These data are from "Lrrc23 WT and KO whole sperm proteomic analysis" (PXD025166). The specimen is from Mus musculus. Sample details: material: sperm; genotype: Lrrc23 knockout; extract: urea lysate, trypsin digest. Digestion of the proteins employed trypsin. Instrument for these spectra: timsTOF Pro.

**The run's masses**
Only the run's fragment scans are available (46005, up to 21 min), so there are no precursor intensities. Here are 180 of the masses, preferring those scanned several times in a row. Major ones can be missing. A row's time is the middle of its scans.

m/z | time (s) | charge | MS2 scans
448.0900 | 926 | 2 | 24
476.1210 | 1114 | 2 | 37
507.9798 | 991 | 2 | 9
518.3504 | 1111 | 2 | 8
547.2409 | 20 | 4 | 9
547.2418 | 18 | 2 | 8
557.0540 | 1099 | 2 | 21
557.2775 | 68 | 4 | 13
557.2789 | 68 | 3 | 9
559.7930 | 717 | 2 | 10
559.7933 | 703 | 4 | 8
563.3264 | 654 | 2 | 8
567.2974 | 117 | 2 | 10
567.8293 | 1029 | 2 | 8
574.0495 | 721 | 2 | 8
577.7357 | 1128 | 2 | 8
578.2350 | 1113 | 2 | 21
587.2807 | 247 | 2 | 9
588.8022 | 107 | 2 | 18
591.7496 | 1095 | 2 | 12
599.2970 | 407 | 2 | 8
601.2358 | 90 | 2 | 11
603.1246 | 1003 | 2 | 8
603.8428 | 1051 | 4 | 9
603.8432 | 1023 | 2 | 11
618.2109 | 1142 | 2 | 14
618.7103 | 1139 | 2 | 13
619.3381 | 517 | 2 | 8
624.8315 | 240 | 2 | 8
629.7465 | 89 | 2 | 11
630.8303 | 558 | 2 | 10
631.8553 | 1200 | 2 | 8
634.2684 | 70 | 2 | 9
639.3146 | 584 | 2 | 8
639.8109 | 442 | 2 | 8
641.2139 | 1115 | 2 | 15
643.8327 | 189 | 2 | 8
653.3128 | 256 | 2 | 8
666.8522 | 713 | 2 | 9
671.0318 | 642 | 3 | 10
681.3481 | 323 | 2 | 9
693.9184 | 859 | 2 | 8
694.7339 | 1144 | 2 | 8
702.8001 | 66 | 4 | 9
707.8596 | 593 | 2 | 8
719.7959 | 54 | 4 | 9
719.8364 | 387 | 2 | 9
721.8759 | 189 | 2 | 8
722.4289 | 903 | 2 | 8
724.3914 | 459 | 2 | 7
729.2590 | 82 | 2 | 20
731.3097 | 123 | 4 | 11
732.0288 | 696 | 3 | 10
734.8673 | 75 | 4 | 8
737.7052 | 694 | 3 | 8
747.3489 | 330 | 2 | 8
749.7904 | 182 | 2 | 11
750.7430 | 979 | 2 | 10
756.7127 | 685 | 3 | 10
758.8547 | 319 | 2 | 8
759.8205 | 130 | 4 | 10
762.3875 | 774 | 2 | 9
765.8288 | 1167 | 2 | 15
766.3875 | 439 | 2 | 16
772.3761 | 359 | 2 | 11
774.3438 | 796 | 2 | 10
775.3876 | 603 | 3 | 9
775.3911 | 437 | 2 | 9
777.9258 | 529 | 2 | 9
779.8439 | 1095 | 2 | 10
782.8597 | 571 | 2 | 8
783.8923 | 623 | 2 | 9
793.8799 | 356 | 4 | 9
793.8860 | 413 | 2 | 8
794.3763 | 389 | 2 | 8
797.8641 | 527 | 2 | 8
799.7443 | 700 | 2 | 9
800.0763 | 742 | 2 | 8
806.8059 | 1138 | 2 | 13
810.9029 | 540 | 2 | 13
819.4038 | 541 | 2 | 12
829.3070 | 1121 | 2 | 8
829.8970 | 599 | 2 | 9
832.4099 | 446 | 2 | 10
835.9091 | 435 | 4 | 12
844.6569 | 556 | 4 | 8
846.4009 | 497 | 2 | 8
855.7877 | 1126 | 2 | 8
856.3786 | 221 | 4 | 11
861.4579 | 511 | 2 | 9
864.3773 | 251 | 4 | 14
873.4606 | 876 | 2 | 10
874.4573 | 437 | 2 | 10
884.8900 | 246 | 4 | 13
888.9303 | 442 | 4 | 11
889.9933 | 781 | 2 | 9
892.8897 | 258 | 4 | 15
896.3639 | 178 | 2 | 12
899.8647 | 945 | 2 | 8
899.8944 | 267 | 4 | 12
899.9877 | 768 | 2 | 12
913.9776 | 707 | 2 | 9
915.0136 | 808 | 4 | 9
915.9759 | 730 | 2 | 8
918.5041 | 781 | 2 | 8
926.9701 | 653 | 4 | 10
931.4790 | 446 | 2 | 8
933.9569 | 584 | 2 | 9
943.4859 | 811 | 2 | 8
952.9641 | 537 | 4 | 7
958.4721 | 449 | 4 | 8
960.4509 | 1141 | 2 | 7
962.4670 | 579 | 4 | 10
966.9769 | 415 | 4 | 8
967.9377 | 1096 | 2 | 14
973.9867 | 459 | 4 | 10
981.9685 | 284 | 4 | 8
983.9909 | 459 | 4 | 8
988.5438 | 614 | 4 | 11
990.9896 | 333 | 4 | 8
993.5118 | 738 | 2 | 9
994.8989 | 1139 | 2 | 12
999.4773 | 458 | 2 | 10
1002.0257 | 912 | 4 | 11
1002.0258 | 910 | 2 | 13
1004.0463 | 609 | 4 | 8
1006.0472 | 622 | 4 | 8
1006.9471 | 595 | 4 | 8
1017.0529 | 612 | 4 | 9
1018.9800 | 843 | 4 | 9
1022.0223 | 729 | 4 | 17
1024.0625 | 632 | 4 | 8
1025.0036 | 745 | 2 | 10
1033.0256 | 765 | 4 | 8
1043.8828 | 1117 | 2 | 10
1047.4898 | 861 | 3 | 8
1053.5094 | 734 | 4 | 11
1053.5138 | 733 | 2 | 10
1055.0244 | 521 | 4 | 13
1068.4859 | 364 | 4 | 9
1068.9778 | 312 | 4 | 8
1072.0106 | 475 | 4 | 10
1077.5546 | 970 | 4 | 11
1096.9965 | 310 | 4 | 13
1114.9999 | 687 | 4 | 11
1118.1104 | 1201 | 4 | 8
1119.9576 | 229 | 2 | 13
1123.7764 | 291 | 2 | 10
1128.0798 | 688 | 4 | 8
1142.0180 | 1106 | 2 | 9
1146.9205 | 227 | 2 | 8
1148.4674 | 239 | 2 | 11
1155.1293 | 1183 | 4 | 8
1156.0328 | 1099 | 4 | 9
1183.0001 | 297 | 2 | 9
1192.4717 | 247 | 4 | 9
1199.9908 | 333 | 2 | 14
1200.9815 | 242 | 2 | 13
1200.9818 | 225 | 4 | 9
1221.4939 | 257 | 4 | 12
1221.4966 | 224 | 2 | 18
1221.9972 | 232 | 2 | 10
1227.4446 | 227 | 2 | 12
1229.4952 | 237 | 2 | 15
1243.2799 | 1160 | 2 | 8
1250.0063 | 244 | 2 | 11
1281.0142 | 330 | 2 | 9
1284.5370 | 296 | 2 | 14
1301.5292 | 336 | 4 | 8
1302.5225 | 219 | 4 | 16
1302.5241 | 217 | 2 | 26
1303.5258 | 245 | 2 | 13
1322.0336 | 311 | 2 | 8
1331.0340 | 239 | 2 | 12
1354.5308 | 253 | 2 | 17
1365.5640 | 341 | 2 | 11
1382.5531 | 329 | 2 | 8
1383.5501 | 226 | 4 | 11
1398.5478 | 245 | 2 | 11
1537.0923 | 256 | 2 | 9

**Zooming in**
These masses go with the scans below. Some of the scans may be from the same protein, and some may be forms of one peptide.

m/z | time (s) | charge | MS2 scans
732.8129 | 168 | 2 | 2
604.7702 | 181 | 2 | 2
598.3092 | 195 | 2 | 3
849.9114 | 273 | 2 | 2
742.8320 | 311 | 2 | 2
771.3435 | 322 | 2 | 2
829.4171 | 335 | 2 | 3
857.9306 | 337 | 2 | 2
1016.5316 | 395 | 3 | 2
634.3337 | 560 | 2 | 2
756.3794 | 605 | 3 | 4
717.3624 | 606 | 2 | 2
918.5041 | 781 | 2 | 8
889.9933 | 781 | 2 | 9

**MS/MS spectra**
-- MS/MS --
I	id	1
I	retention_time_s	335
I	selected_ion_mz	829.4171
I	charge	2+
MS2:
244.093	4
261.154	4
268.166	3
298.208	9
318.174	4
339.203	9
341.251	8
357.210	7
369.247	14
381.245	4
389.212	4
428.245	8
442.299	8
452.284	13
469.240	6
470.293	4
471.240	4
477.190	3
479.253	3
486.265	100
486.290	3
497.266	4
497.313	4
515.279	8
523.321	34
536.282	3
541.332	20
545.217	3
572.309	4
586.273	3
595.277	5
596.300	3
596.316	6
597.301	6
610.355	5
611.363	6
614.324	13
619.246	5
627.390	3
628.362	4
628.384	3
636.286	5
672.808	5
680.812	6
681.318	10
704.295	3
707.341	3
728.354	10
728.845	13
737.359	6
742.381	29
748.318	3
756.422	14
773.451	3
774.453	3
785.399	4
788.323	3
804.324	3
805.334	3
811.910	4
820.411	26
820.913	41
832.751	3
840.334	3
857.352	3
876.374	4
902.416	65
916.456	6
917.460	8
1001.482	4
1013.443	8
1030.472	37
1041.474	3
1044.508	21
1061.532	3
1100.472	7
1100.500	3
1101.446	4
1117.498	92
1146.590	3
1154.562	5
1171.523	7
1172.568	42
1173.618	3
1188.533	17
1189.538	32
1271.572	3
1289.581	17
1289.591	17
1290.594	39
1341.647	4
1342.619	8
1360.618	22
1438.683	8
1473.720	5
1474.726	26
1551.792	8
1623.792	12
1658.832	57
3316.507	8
Proposed peptides:
- ALLATASQC(cam)QQPAGNK	99%
Source protein: Adenylyl cyclase-associated protein 1 (Cap1, P40124)
Annotation:
y2	261.154
y3	318.174
y4	389.212
y5	486.265
y6	614.324
y7	742.381
y8	902.416
y9	1030.472
y10	1117.498
y11	1188.533
y12	1289.591
y13	1360.618
y13++	680.812
y14	1473.720
y14++	737.359
b3	298.208
b4	369.247
b5	470.293
b6	541.332
b7	628.362
b8	756.422
b9	916.456
b10	1044.508
b11	1172.568
y5-NH3	469.240
y6-NH3	597.301
y9-NH3	1013.443
y10-NH3	1100.472
y11-NH3	1171.523
y12-H2O	1271.572
y12-H2O++	636.286
y13-H2O	1342.619
y14-H2O++	728.354
y14-NH3++	728.845
b5-H2O	452.284
b6-H2O	523.321
b7-H2O	610.355
b11-H2O	1154.562
a4	341.251
a5	442.299
prec-H2O++	820.411
prec-NH3++	820.913
int. LATA	357.210
y13++ 13C	681.318

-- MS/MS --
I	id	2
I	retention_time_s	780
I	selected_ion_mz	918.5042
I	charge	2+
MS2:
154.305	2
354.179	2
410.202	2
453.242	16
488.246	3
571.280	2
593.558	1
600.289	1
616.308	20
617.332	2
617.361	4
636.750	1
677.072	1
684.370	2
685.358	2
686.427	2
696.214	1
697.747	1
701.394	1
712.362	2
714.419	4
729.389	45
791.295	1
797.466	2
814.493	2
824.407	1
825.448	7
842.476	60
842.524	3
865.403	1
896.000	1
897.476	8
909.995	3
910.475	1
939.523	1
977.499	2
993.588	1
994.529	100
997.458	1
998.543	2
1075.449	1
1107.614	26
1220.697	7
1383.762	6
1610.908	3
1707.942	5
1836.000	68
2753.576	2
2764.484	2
Proposed peptides:
- (cam)-APQVYILPPPAEQLSR	85%
Source protein: Immunoglobulin heavy constant gamma 2B (Ighg2b, P01867)
Annotation:
y8	897.476
y9	994.529
y10	1107.614
y11	1220.697
y12	1383.762
y15	1707.942
b3	354.179
b4	453.242
b5	616.308
b6	729.389
b7	842.476
b8	939.523
y6-H2O	685.358
y9-NH3	977.499
b6-NH3	712.362
b7-NH3	825.448
a6	701.394
prec-NH3++	909.995
prec	1836.000
int. PQVY	488.246
int. PQVYIL	714.419

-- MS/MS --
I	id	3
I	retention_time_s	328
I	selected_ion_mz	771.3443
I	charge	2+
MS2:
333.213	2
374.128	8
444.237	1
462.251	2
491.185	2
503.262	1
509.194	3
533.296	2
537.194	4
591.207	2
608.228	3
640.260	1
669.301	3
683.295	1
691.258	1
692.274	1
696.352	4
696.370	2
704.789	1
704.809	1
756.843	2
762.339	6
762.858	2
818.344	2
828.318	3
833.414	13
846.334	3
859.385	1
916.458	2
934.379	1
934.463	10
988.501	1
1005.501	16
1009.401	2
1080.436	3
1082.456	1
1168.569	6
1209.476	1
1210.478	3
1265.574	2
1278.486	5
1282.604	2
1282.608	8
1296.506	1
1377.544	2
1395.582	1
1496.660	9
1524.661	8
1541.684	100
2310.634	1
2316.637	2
Proposed peptides:
- (cam)-SDNYATHYAESVK	60%
- SD(cam)NYATHYAESVK	10%
Localization is not certain.
Source protein: Igh protein (Igh, Q6PIP8), if the peptide is right
Annotation (best match):
y3	333.213
y4	462.251
y5	533.296
y6	696.352
y7	833.414
y8	934.463
y9	1005.501
y9++	503.262
y10	1168.569
y11	1282.608
b3	374.128
b4	537.194
b5	608.228
b7	846.334
b8	1009.401
b9	1080.436
b10	1209.476
b11	1296.506
b12	1395.582
y4-H2O	444.237
y8-H2O	916.458
y11-NH3	1265.574
b5-NH3	591.207
b6-H2O	691.258
b7-H2O	828.318
b11-H2O	1278.486
a7	818.344
prec-H2O++	762.339
prec	1541.684

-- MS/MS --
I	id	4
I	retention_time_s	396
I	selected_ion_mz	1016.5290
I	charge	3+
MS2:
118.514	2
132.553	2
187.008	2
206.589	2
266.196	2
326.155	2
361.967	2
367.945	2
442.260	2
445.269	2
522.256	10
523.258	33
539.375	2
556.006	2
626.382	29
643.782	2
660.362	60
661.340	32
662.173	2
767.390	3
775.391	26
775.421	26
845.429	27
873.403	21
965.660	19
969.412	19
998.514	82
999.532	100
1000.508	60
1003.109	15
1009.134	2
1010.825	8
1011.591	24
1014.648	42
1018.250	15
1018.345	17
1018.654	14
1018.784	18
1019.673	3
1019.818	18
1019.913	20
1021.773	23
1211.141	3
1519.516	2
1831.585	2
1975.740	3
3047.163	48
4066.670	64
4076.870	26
Proposed peptides: unassigned

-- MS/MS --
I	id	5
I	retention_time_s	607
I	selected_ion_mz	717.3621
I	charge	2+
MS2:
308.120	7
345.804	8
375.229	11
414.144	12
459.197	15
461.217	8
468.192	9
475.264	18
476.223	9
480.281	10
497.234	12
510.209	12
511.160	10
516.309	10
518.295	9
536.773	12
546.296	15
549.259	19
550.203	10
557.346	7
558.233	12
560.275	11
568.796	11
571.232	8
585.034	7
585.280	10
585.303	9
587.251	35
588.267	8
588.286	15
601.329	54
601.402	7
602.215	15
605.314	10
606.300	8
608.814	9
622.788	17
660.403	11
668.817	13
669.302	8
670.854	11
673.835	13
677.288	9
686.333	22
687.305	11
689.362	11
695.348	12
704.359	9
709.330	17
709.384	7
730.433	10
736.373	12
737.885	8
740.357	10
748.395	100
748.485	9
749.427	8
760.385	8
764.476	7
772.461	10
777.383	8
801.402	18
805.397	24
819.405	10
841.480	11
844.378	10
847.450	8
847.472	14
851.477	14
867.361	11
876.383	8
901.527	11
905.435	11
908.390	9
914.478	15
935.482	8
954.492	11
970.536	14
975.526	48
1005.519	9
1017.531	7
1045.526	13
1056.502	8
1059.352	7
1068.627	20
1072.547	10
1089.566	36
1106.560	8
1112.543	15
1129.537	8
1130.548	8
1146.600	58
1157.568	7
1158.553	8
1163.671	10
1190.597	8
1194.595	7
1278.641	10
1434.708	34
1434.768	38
Proposed peptides:
- (cam)-VMGNQVFPEVTR	75%
Source protein: Plakophilin-1 (Pkp1, P97350), if the peptide is right
Annotation:
y3	375.229
y5	601.329
y6	748.395
y7	847.472
y8	975.526
y9	1089.566
y10	1146.600
b4	459.197
b5	587.251
b6	686.333
b10	1158.553
y9-NH3	1072.547
y9-NH3++	536.773
b6-NH3	669.302

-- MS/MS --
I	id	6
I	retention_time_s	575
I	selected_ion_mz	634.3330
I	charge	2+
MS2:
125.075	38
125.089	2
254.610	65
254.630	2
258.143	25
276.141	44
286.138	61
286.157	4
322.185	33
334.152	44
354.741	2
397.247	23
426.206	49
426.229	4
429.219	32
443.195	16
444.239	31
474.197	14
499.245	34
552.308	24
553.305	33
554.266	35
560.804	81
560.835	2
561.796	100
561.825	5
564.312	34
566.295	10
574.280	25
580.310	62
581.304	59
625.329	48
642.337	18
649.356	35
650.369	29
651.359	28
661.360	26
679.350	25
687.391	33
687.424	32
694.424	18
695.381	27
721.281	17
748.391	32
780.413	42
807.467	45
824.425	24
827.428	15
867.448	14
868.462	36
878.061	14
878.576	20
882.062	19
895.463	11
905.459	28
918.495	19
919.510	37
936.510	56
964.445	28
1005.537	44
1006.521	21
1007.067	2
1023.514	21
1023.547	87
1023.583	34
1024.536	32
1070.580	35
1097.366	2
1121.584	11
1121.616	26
Proposed peptides:
- FPSEILHAPEK	99%
Source protein: Epoxide hydrolase 1 (Ephx1, Q9D379)
Annotation:
y4	444.239
y5	581.304
y7	807.467
y8	936.510
y9	1023.547
y10++	560.804
b5	574.280
b7	824.425
b8	895.463
b10	1121.584
y2-H2O	258.143
y4-H2O	426.229
y8-H2O	918.495
y9-H2O	1005.537
y9-NH3	1006.521
b4-H2O	443.195
prec-H2O++	625.329
int. LHA	322.185

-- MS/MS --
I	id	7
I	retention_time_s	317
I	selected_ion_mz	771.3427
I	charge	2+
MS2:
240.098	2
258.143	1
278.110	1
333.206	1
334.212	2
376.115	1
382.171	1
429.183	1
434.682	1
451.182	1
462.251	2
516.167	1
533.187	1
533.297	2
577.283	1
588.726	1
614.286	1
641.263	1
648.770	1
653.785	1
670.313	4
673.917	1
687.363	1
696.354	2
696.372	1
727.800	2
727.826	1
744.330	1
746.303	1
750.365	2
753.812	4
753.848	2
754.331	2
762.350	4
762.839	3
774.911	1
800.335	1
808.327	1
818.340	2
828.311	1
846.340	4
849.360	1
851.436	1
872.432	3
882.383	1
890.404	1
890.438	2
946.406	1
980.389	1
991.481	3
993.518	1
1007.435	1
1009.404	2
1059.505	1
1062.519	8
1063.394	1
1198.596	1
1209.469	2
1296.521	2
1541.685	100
Proposed peptides:
- SDNYATH(cam)YAESVK	90%
Source protein: Igh protein (Igh, Q6PIP8)
Annotation:
y4	462.251
y5	533.297
y6	696.354
y7	890.438
y8	991.481
y9	1062.519
y11++	670.313
y12++	727.826
b7	846.340
b8	1009.404
b10	1209.469
b11	1296.521
b11++	648.770
y7-H2O	872.432
b7-H2O	828.311
b9-NH3	1063.394
a7	818.340
prec-H2O++	762.350
prec-NH3++	762.839
prec	1541.685
int. YAES	451.182

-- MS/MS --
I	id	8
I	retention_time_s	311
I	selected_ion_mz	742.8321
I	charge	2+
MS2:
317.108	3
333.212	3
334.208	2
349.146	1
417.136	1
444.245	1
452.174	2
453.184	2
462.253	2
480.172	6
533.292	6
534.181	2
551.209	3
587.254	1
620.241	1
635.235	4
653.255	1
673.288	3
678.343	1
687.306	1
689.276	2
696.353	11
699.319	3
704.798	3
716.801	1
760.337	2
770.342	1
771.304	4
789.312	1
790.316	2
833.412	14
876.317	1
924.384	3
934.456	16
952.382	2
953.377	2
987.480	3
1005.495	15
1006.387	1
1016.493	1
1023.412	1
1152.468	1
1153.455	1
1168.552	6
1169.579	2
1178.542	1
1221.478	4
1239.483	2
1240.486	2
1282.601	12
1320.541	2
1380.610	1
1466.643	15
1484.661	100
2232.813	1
Relative to scan 7, the neutral mass is about 57.02 Da lighter. Recurring here: scan 7's y4, y5 and y6. Shifted by that mass: scan 7's b7 to 789.312, b8 to 952.382, b10 to 1152.468, b11 to 1239.483, y7 to 833.412.
Proposed peptides:
- SDNYATHYAESVK	99%
Source protein: Igh protein (Igh, Q6PIP8)
Annotation:
y3	333.212
y4	462.253
y5	533.292
y6	696.353
y7	833.412
y8	934.456
y9	1005.495
y10	1168.552
y11	1282.601
y12++	699.319
b3	317.108
b4	480.172
b5	551.209
b7	789.312
b8	952.382
b9	1023.412
b10	1152.468
b11	1239.483
b11++	620.241
y4-H2O	444.245
y6-H2O	678.343
y9-H2O	987.480
y12-NH3	1380.610
b5-NH3	534.181
b6-NH3	635.235
b7-H2O	771.304
b9-NH3	1006.387
b11-H2O	1221.478
b12-H2O	1320.541
a4	452.174
a8	924.384
prec	1484.661
int. NYA	349.146
b11 13C	1240.486

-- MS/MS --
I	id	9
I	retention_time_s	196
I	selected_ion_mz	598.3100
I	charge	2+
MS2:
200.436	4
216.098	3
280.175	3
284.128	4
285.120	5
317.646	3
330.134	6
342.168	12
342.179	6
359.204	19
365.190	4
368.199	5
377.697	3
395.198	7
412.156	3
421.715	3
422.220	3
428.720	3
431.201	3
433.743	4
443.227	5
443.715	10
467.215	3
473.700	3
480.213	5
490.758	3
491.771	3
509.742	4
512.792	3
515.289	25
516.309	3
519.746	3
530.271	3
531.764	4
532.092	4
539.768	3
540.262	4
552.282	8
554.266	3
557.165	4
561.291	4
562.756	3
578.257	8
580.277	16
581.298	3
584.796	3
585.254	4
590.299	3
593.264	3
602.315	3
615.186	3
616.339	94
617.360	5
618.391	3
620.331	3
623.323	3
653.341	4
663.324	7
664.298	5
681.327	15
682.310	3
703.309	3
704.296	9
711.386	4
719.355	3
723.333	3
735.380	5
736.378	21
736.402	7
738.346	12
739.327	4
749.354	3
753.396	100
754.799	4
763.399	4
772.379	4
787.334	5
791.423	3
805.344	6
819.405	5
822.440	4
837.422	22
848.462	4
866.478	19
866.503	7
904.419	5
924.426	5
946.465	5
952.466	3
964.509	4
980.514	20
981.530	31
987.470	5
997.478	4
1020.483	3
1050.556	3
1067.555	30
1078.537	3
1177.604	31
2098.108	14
Proposed peptides:
- (cam)-ASNLHTGVPSR	85%
Source protein: Immunoglobulin kappa chain variable 15-103 (Igkv15-103, A0A140T8P3)
Annotation:
y3	359.204
y5	515.289
y6	616.339
y7	753.396
y8	866.478
y8++	433.743
y9	980.514
y9++	490.758
y10	1067.555
b2	216.098
b3	330.134
b4	443.227
b5	580.277
b6	681.327
b7	738.346
b8	837.422
y3-NH3	342.179
y7-H2O	735.380
y7-NH3	736.378
y7-H2O++	368.199
y8-H2O	848.462
b6-H2O	663.324
b6-NH3	664.298
b8-H2O	819.405
a5	552.282
int. NLH	365.190
int. HTGV	395.198

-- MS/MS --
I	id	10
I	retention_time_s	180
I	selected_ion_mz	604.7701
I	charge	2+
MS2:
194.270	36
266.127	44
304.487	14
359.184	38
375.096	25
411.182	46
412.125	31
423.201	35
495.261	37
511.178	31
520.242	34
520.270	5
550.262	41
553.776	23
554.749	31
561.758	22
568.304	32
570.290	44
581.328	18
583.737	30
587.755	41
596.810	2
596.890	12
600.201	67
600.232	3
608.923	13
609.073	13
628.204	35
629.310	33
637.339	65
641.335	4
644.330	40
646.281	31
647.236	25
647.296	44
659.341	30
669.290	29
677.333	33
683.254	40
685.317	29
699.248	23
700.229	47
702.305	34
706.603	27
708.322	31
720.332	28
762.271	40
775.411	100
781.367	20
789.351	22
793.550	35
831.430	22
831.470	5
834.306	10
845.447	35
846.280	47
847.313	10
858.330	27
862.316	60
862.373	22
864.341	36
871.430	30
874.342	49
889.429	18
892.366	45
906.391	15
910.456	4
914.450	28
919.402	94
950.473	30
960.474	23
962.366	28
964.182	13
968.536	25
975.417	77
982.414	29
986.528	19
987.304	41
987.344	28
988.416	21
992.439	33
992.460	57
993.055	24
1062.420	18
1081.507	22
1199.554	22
Proposed peptides:
- TDGC(cam)H(cam)AYLSK	40%
Source protein: Adenylyl cyclase-associated protein 1 (Cap1, P40124), if the peptide is right
Annotation:
y5	581.328
y6	775.411
y8	992.460
b5	628.204
b6	699.248
b7	862.316
b8	975.417
b9	1062.420

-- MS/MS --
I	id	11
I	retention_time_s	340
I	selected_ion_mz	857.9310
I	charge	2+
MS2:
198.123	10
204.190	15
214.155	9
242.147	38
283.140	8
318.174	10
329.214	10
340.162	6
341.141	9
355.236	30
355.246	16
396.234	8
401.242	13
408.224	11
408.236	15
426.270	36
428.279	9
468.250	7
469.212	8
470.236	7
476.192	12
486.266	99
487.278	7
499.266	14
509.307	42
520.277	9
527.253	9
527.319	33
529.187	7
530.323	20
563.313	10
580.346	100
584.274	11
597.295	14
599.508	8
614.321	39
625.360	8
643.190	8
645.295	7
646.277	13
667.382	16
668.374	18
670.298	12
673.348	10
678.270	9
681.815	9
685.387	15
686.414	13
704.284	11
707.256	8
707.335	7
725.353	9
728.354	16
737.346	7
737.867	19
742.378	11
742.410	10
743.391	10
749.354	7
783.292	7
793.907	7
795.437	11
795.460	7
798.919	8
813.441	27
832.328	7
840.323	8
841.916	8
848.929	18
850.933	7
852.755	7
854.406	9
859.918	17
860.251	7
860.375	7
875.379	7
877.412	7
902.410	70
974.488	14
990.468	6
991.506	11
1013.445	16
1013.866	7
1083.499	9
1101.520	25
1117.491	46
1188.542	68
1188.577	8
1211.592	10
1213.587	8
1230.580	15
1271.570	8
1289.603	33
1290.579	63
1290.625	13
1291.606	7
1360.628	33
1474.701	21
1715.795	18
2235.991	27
Compared with scan 1, this peptide measures about 57.03 Da heavier. Shared peaks include that scan's y6, y7, y8, y10, y11, y12, y13 and y14++. Moved by the same mass: scan 1's b3 to 355.236, b4 to 426.270, b5 to 527.319, b7 to 685.387, b8 to 813.441.
Proposed peptides:
- (cam)-ALLATASQC(cam)QQPAGNK	90%
Source protein: Adenylyl cyclase-associated protein 1 (Cap1, P40124)
Annotation:
y3	318.174
y5	486.266
y6	614.321
y7	742.378
y8	902.410
y10	1117.491
y11	1188.542
y12	1289.603
y12++	645.295
y13	1360.628
y14++	737.346
y15++	793.907
b2	242.147
b3	355.236
b4	426.270
b5	527.319
b7	685.387
b8	813.441
b10	1101.520
y6-NH3	597.295
y7-NH3	725.353
y9-NH3	1013.445
y12-H2O	1271.570
y14-H2O++	728.354
b5-H2O	509.307
b6-H2O	580.346
b7-H2O	667.382
b8-H2O	795.437
b10-H2O	1083.499
b11-H2O	1211.592
a2	214.155
prec-H2O++	848.929
int. PAGN	340.162

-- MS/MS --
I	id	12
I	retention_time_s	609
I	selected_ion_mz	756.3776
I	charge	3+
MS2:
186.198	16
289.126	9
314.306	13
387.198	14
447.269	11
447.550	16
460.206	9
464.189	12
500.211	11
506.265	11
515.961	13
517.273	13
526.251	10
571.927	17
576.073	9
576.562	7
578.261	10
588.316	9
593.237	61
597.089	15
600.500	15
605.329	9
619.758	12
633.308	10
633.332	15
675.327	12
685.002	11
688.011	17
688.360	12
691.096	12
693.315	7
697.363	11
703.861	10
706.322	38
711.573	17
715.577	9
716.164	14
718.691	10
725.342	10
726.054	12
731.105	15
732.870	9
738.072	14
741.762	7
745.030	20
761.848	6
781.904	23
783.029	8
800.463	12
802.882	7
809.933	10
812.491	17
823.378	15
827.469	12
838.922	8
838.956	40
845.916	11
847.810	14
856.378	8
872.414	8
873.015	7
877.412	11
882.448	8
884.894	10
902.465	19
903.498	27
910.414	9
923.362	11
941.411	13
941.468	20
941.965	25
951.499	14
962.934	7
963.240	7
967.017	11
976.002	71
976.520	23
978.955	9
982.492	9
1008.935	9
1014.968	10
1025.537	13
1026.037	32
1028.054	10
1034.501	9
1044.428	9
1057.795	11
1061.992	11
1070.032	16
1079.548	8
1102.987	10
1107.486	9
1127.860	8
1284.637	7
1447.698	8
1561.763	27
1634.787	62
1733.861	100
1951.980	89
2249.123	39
Proposed peptides:
- (cam)-C(cam)VFELPAENAKPHDVEINK	40%
Source protein: Vesicle-associated membrane protein-associated protein B (Vapb, Q9QY76), if the peptide is right
Annotation:
y8	951.499
y12++	697.363
y13++	732.870
y16++	902.465
y17++	976.002
y18++	1025.537
b3	464.189
b4	593.237
b5	706.322
y12-H2O++	688.360
y13-NH3	1447.698
y18++ 13C	1026.037

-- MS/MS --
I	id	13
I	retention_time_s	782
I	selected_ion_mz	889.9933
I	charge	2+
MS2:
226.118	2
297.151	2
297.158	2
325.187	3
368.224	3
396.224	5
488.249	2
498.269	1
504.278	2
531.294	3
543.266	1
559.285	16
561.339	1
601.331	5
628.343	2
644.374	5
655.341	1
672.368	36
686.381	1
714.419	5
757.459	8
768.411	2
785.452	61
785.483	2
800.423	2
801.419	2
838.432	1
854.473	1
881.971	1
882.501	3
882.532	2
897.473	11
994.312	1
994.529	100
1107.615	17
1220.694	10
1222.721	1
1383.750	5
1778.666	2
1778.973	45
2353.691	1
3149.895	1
Against scan 2, the neutral mass is about 57.02 Da lighter. Shared peaks include scan 2's y8, y9, y10, y11 and y12. Moved by the same mass: scan 2's b3 to 297.158, b4 to 396.224, b5 to 559.285, b6 to 672.368, b7 to 785.452.
Proposed peptides:
- APQVYILPPPAEQLSR	98%
Source protein: Immunoglobulin heavy constant gamma 2B (Ighg2b, P01867)
Annotation:
y7	800.423
y8	897.473
y9	994.529
y10	1107.615
y11	1220.694
y12	1383.750
y15++	854.473
b3	297.158
b4	396.224
b5	559.285
b6	672.368
b7	785.452
b8	882.501
b6-NH3	655.341
a5	531.294
a6	644.374
a7	757.459
prec	1778.973
int. PQ	226.118
int. PQV	325.187
int. PQVY	488.249
int. QVYI	504.278
int. PQVYI	601.331
int. PQVYIL	714.419
y7 13C	801.419

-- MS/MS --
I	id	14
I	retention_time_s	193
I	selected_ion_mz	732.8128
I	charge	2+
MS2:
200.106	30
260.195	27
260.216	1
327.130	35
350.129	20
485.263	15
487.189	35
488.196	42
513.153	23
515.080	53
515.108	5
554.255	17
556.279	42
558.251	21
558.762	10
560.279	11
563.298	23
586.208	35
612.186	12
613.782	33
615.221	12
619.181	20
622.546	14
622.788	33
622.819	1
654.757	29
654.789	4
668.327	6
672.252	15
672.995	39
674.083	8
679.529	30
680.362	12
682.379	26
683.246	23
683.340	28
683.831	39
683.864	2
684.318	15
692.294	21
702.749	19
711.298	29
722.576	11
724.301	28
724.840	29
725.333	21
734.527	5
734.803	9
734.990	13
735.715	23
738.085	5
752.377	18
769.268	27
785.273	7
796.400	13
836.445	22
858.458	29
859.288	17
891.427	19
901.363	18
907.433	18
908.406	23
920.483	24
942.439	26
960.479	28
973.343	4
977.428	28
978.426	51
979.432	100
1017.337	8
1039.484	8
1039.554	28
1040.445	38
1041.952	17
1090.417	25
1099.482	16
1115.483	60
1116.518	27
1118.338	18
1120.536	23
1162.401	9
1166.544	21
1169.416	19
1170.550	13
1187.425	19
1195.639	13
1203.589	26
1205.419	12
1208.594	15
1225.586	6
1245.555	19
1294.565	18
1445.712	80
Proposed peptides:
- (cam)-YEHANDDDTSLK	35%
Source protein: Pyridoxal-dependent decarboxylase domain-containing protein 1 (Pdxdc1, Q99K01), if the peptide is right
Annotation:
y2	260.195
y5	563.298
y9	978.426
y10	1115.483
y10++	558.251
b2	350.129
b3	487.189
b8	1017.337
b10	1205.419
prec-NH3++	724.301

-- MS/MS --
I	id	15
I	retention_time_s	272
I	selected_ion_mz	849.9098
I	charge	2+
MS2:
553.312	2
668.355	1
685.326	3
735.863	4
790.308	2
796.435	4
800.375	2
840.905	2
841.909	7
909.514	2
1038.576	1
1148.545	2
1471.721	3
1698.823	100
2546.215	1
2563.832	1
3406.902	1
Proposed peptides:
- VETSDEEIKDLHQR	99%
Source protein: Epoxide hydrolase 1 (Ephx1, Q9D379)
Annotation:
y4	553.312
y5	668.355
y6	796.435
y7	909.514
y8	1038.576
y11++	685.326
y12++	735.863
y13++	800.375
b7	790.308
prec-H2O++	840.905
prec	1698.823

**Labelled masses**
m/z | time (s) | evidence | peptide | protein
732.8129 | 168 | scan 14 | (cam)-YEHANDDDTSLK (only a guess) | Pdxdc1, if the peptide is right
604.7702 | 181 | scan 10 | TDGC(cam)H(cam)AYLSK (only a guess) | Cap1, if the peptide is right
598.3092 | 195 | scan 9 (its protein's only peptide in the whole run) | (cam)-ASNLHTGVPSR | Igkv15-103 (rests on one peptide)
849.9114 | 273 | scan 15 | VETSDEEIKDLHQR | Ephx1
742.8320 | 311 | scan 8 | SDNYATHYAESVK | Igh
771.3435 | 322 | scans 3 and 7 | SDNYATH(cam)YAESVK | Igh
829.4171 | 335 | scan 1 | ALLATASQC(cam)QQPAGNK | Cap1
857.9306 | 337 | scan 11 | (cam)-ALLATASQC(cam)QQPAGNK | Cap1
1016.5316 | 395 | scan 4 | unknown | -
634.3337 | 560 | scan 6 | FPSEILHAPEK | Ephx1
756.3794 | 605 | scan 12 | (cam)-C(cam)VFELPAENAKPHDVEINK (only a guess) | Vapb, if the peptide is right
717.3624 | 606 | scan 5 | (cam)-VMGNQVFPEVTR (uncertain) | Pkp1, if the peptide is right
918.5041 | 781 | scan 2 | (cam)-APQVYILPPPAEQLSR | Ighg2b
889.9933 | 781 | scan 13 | APQVYILPPPAEQLSR | Ighg2b

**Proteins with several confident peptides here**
- Scans 6 and 15: 2 peptides of Epoxide hydrolase 1 (Ephx1, Q9D379). These scans cover residues 53-66 and 401-411 of its 455 residues.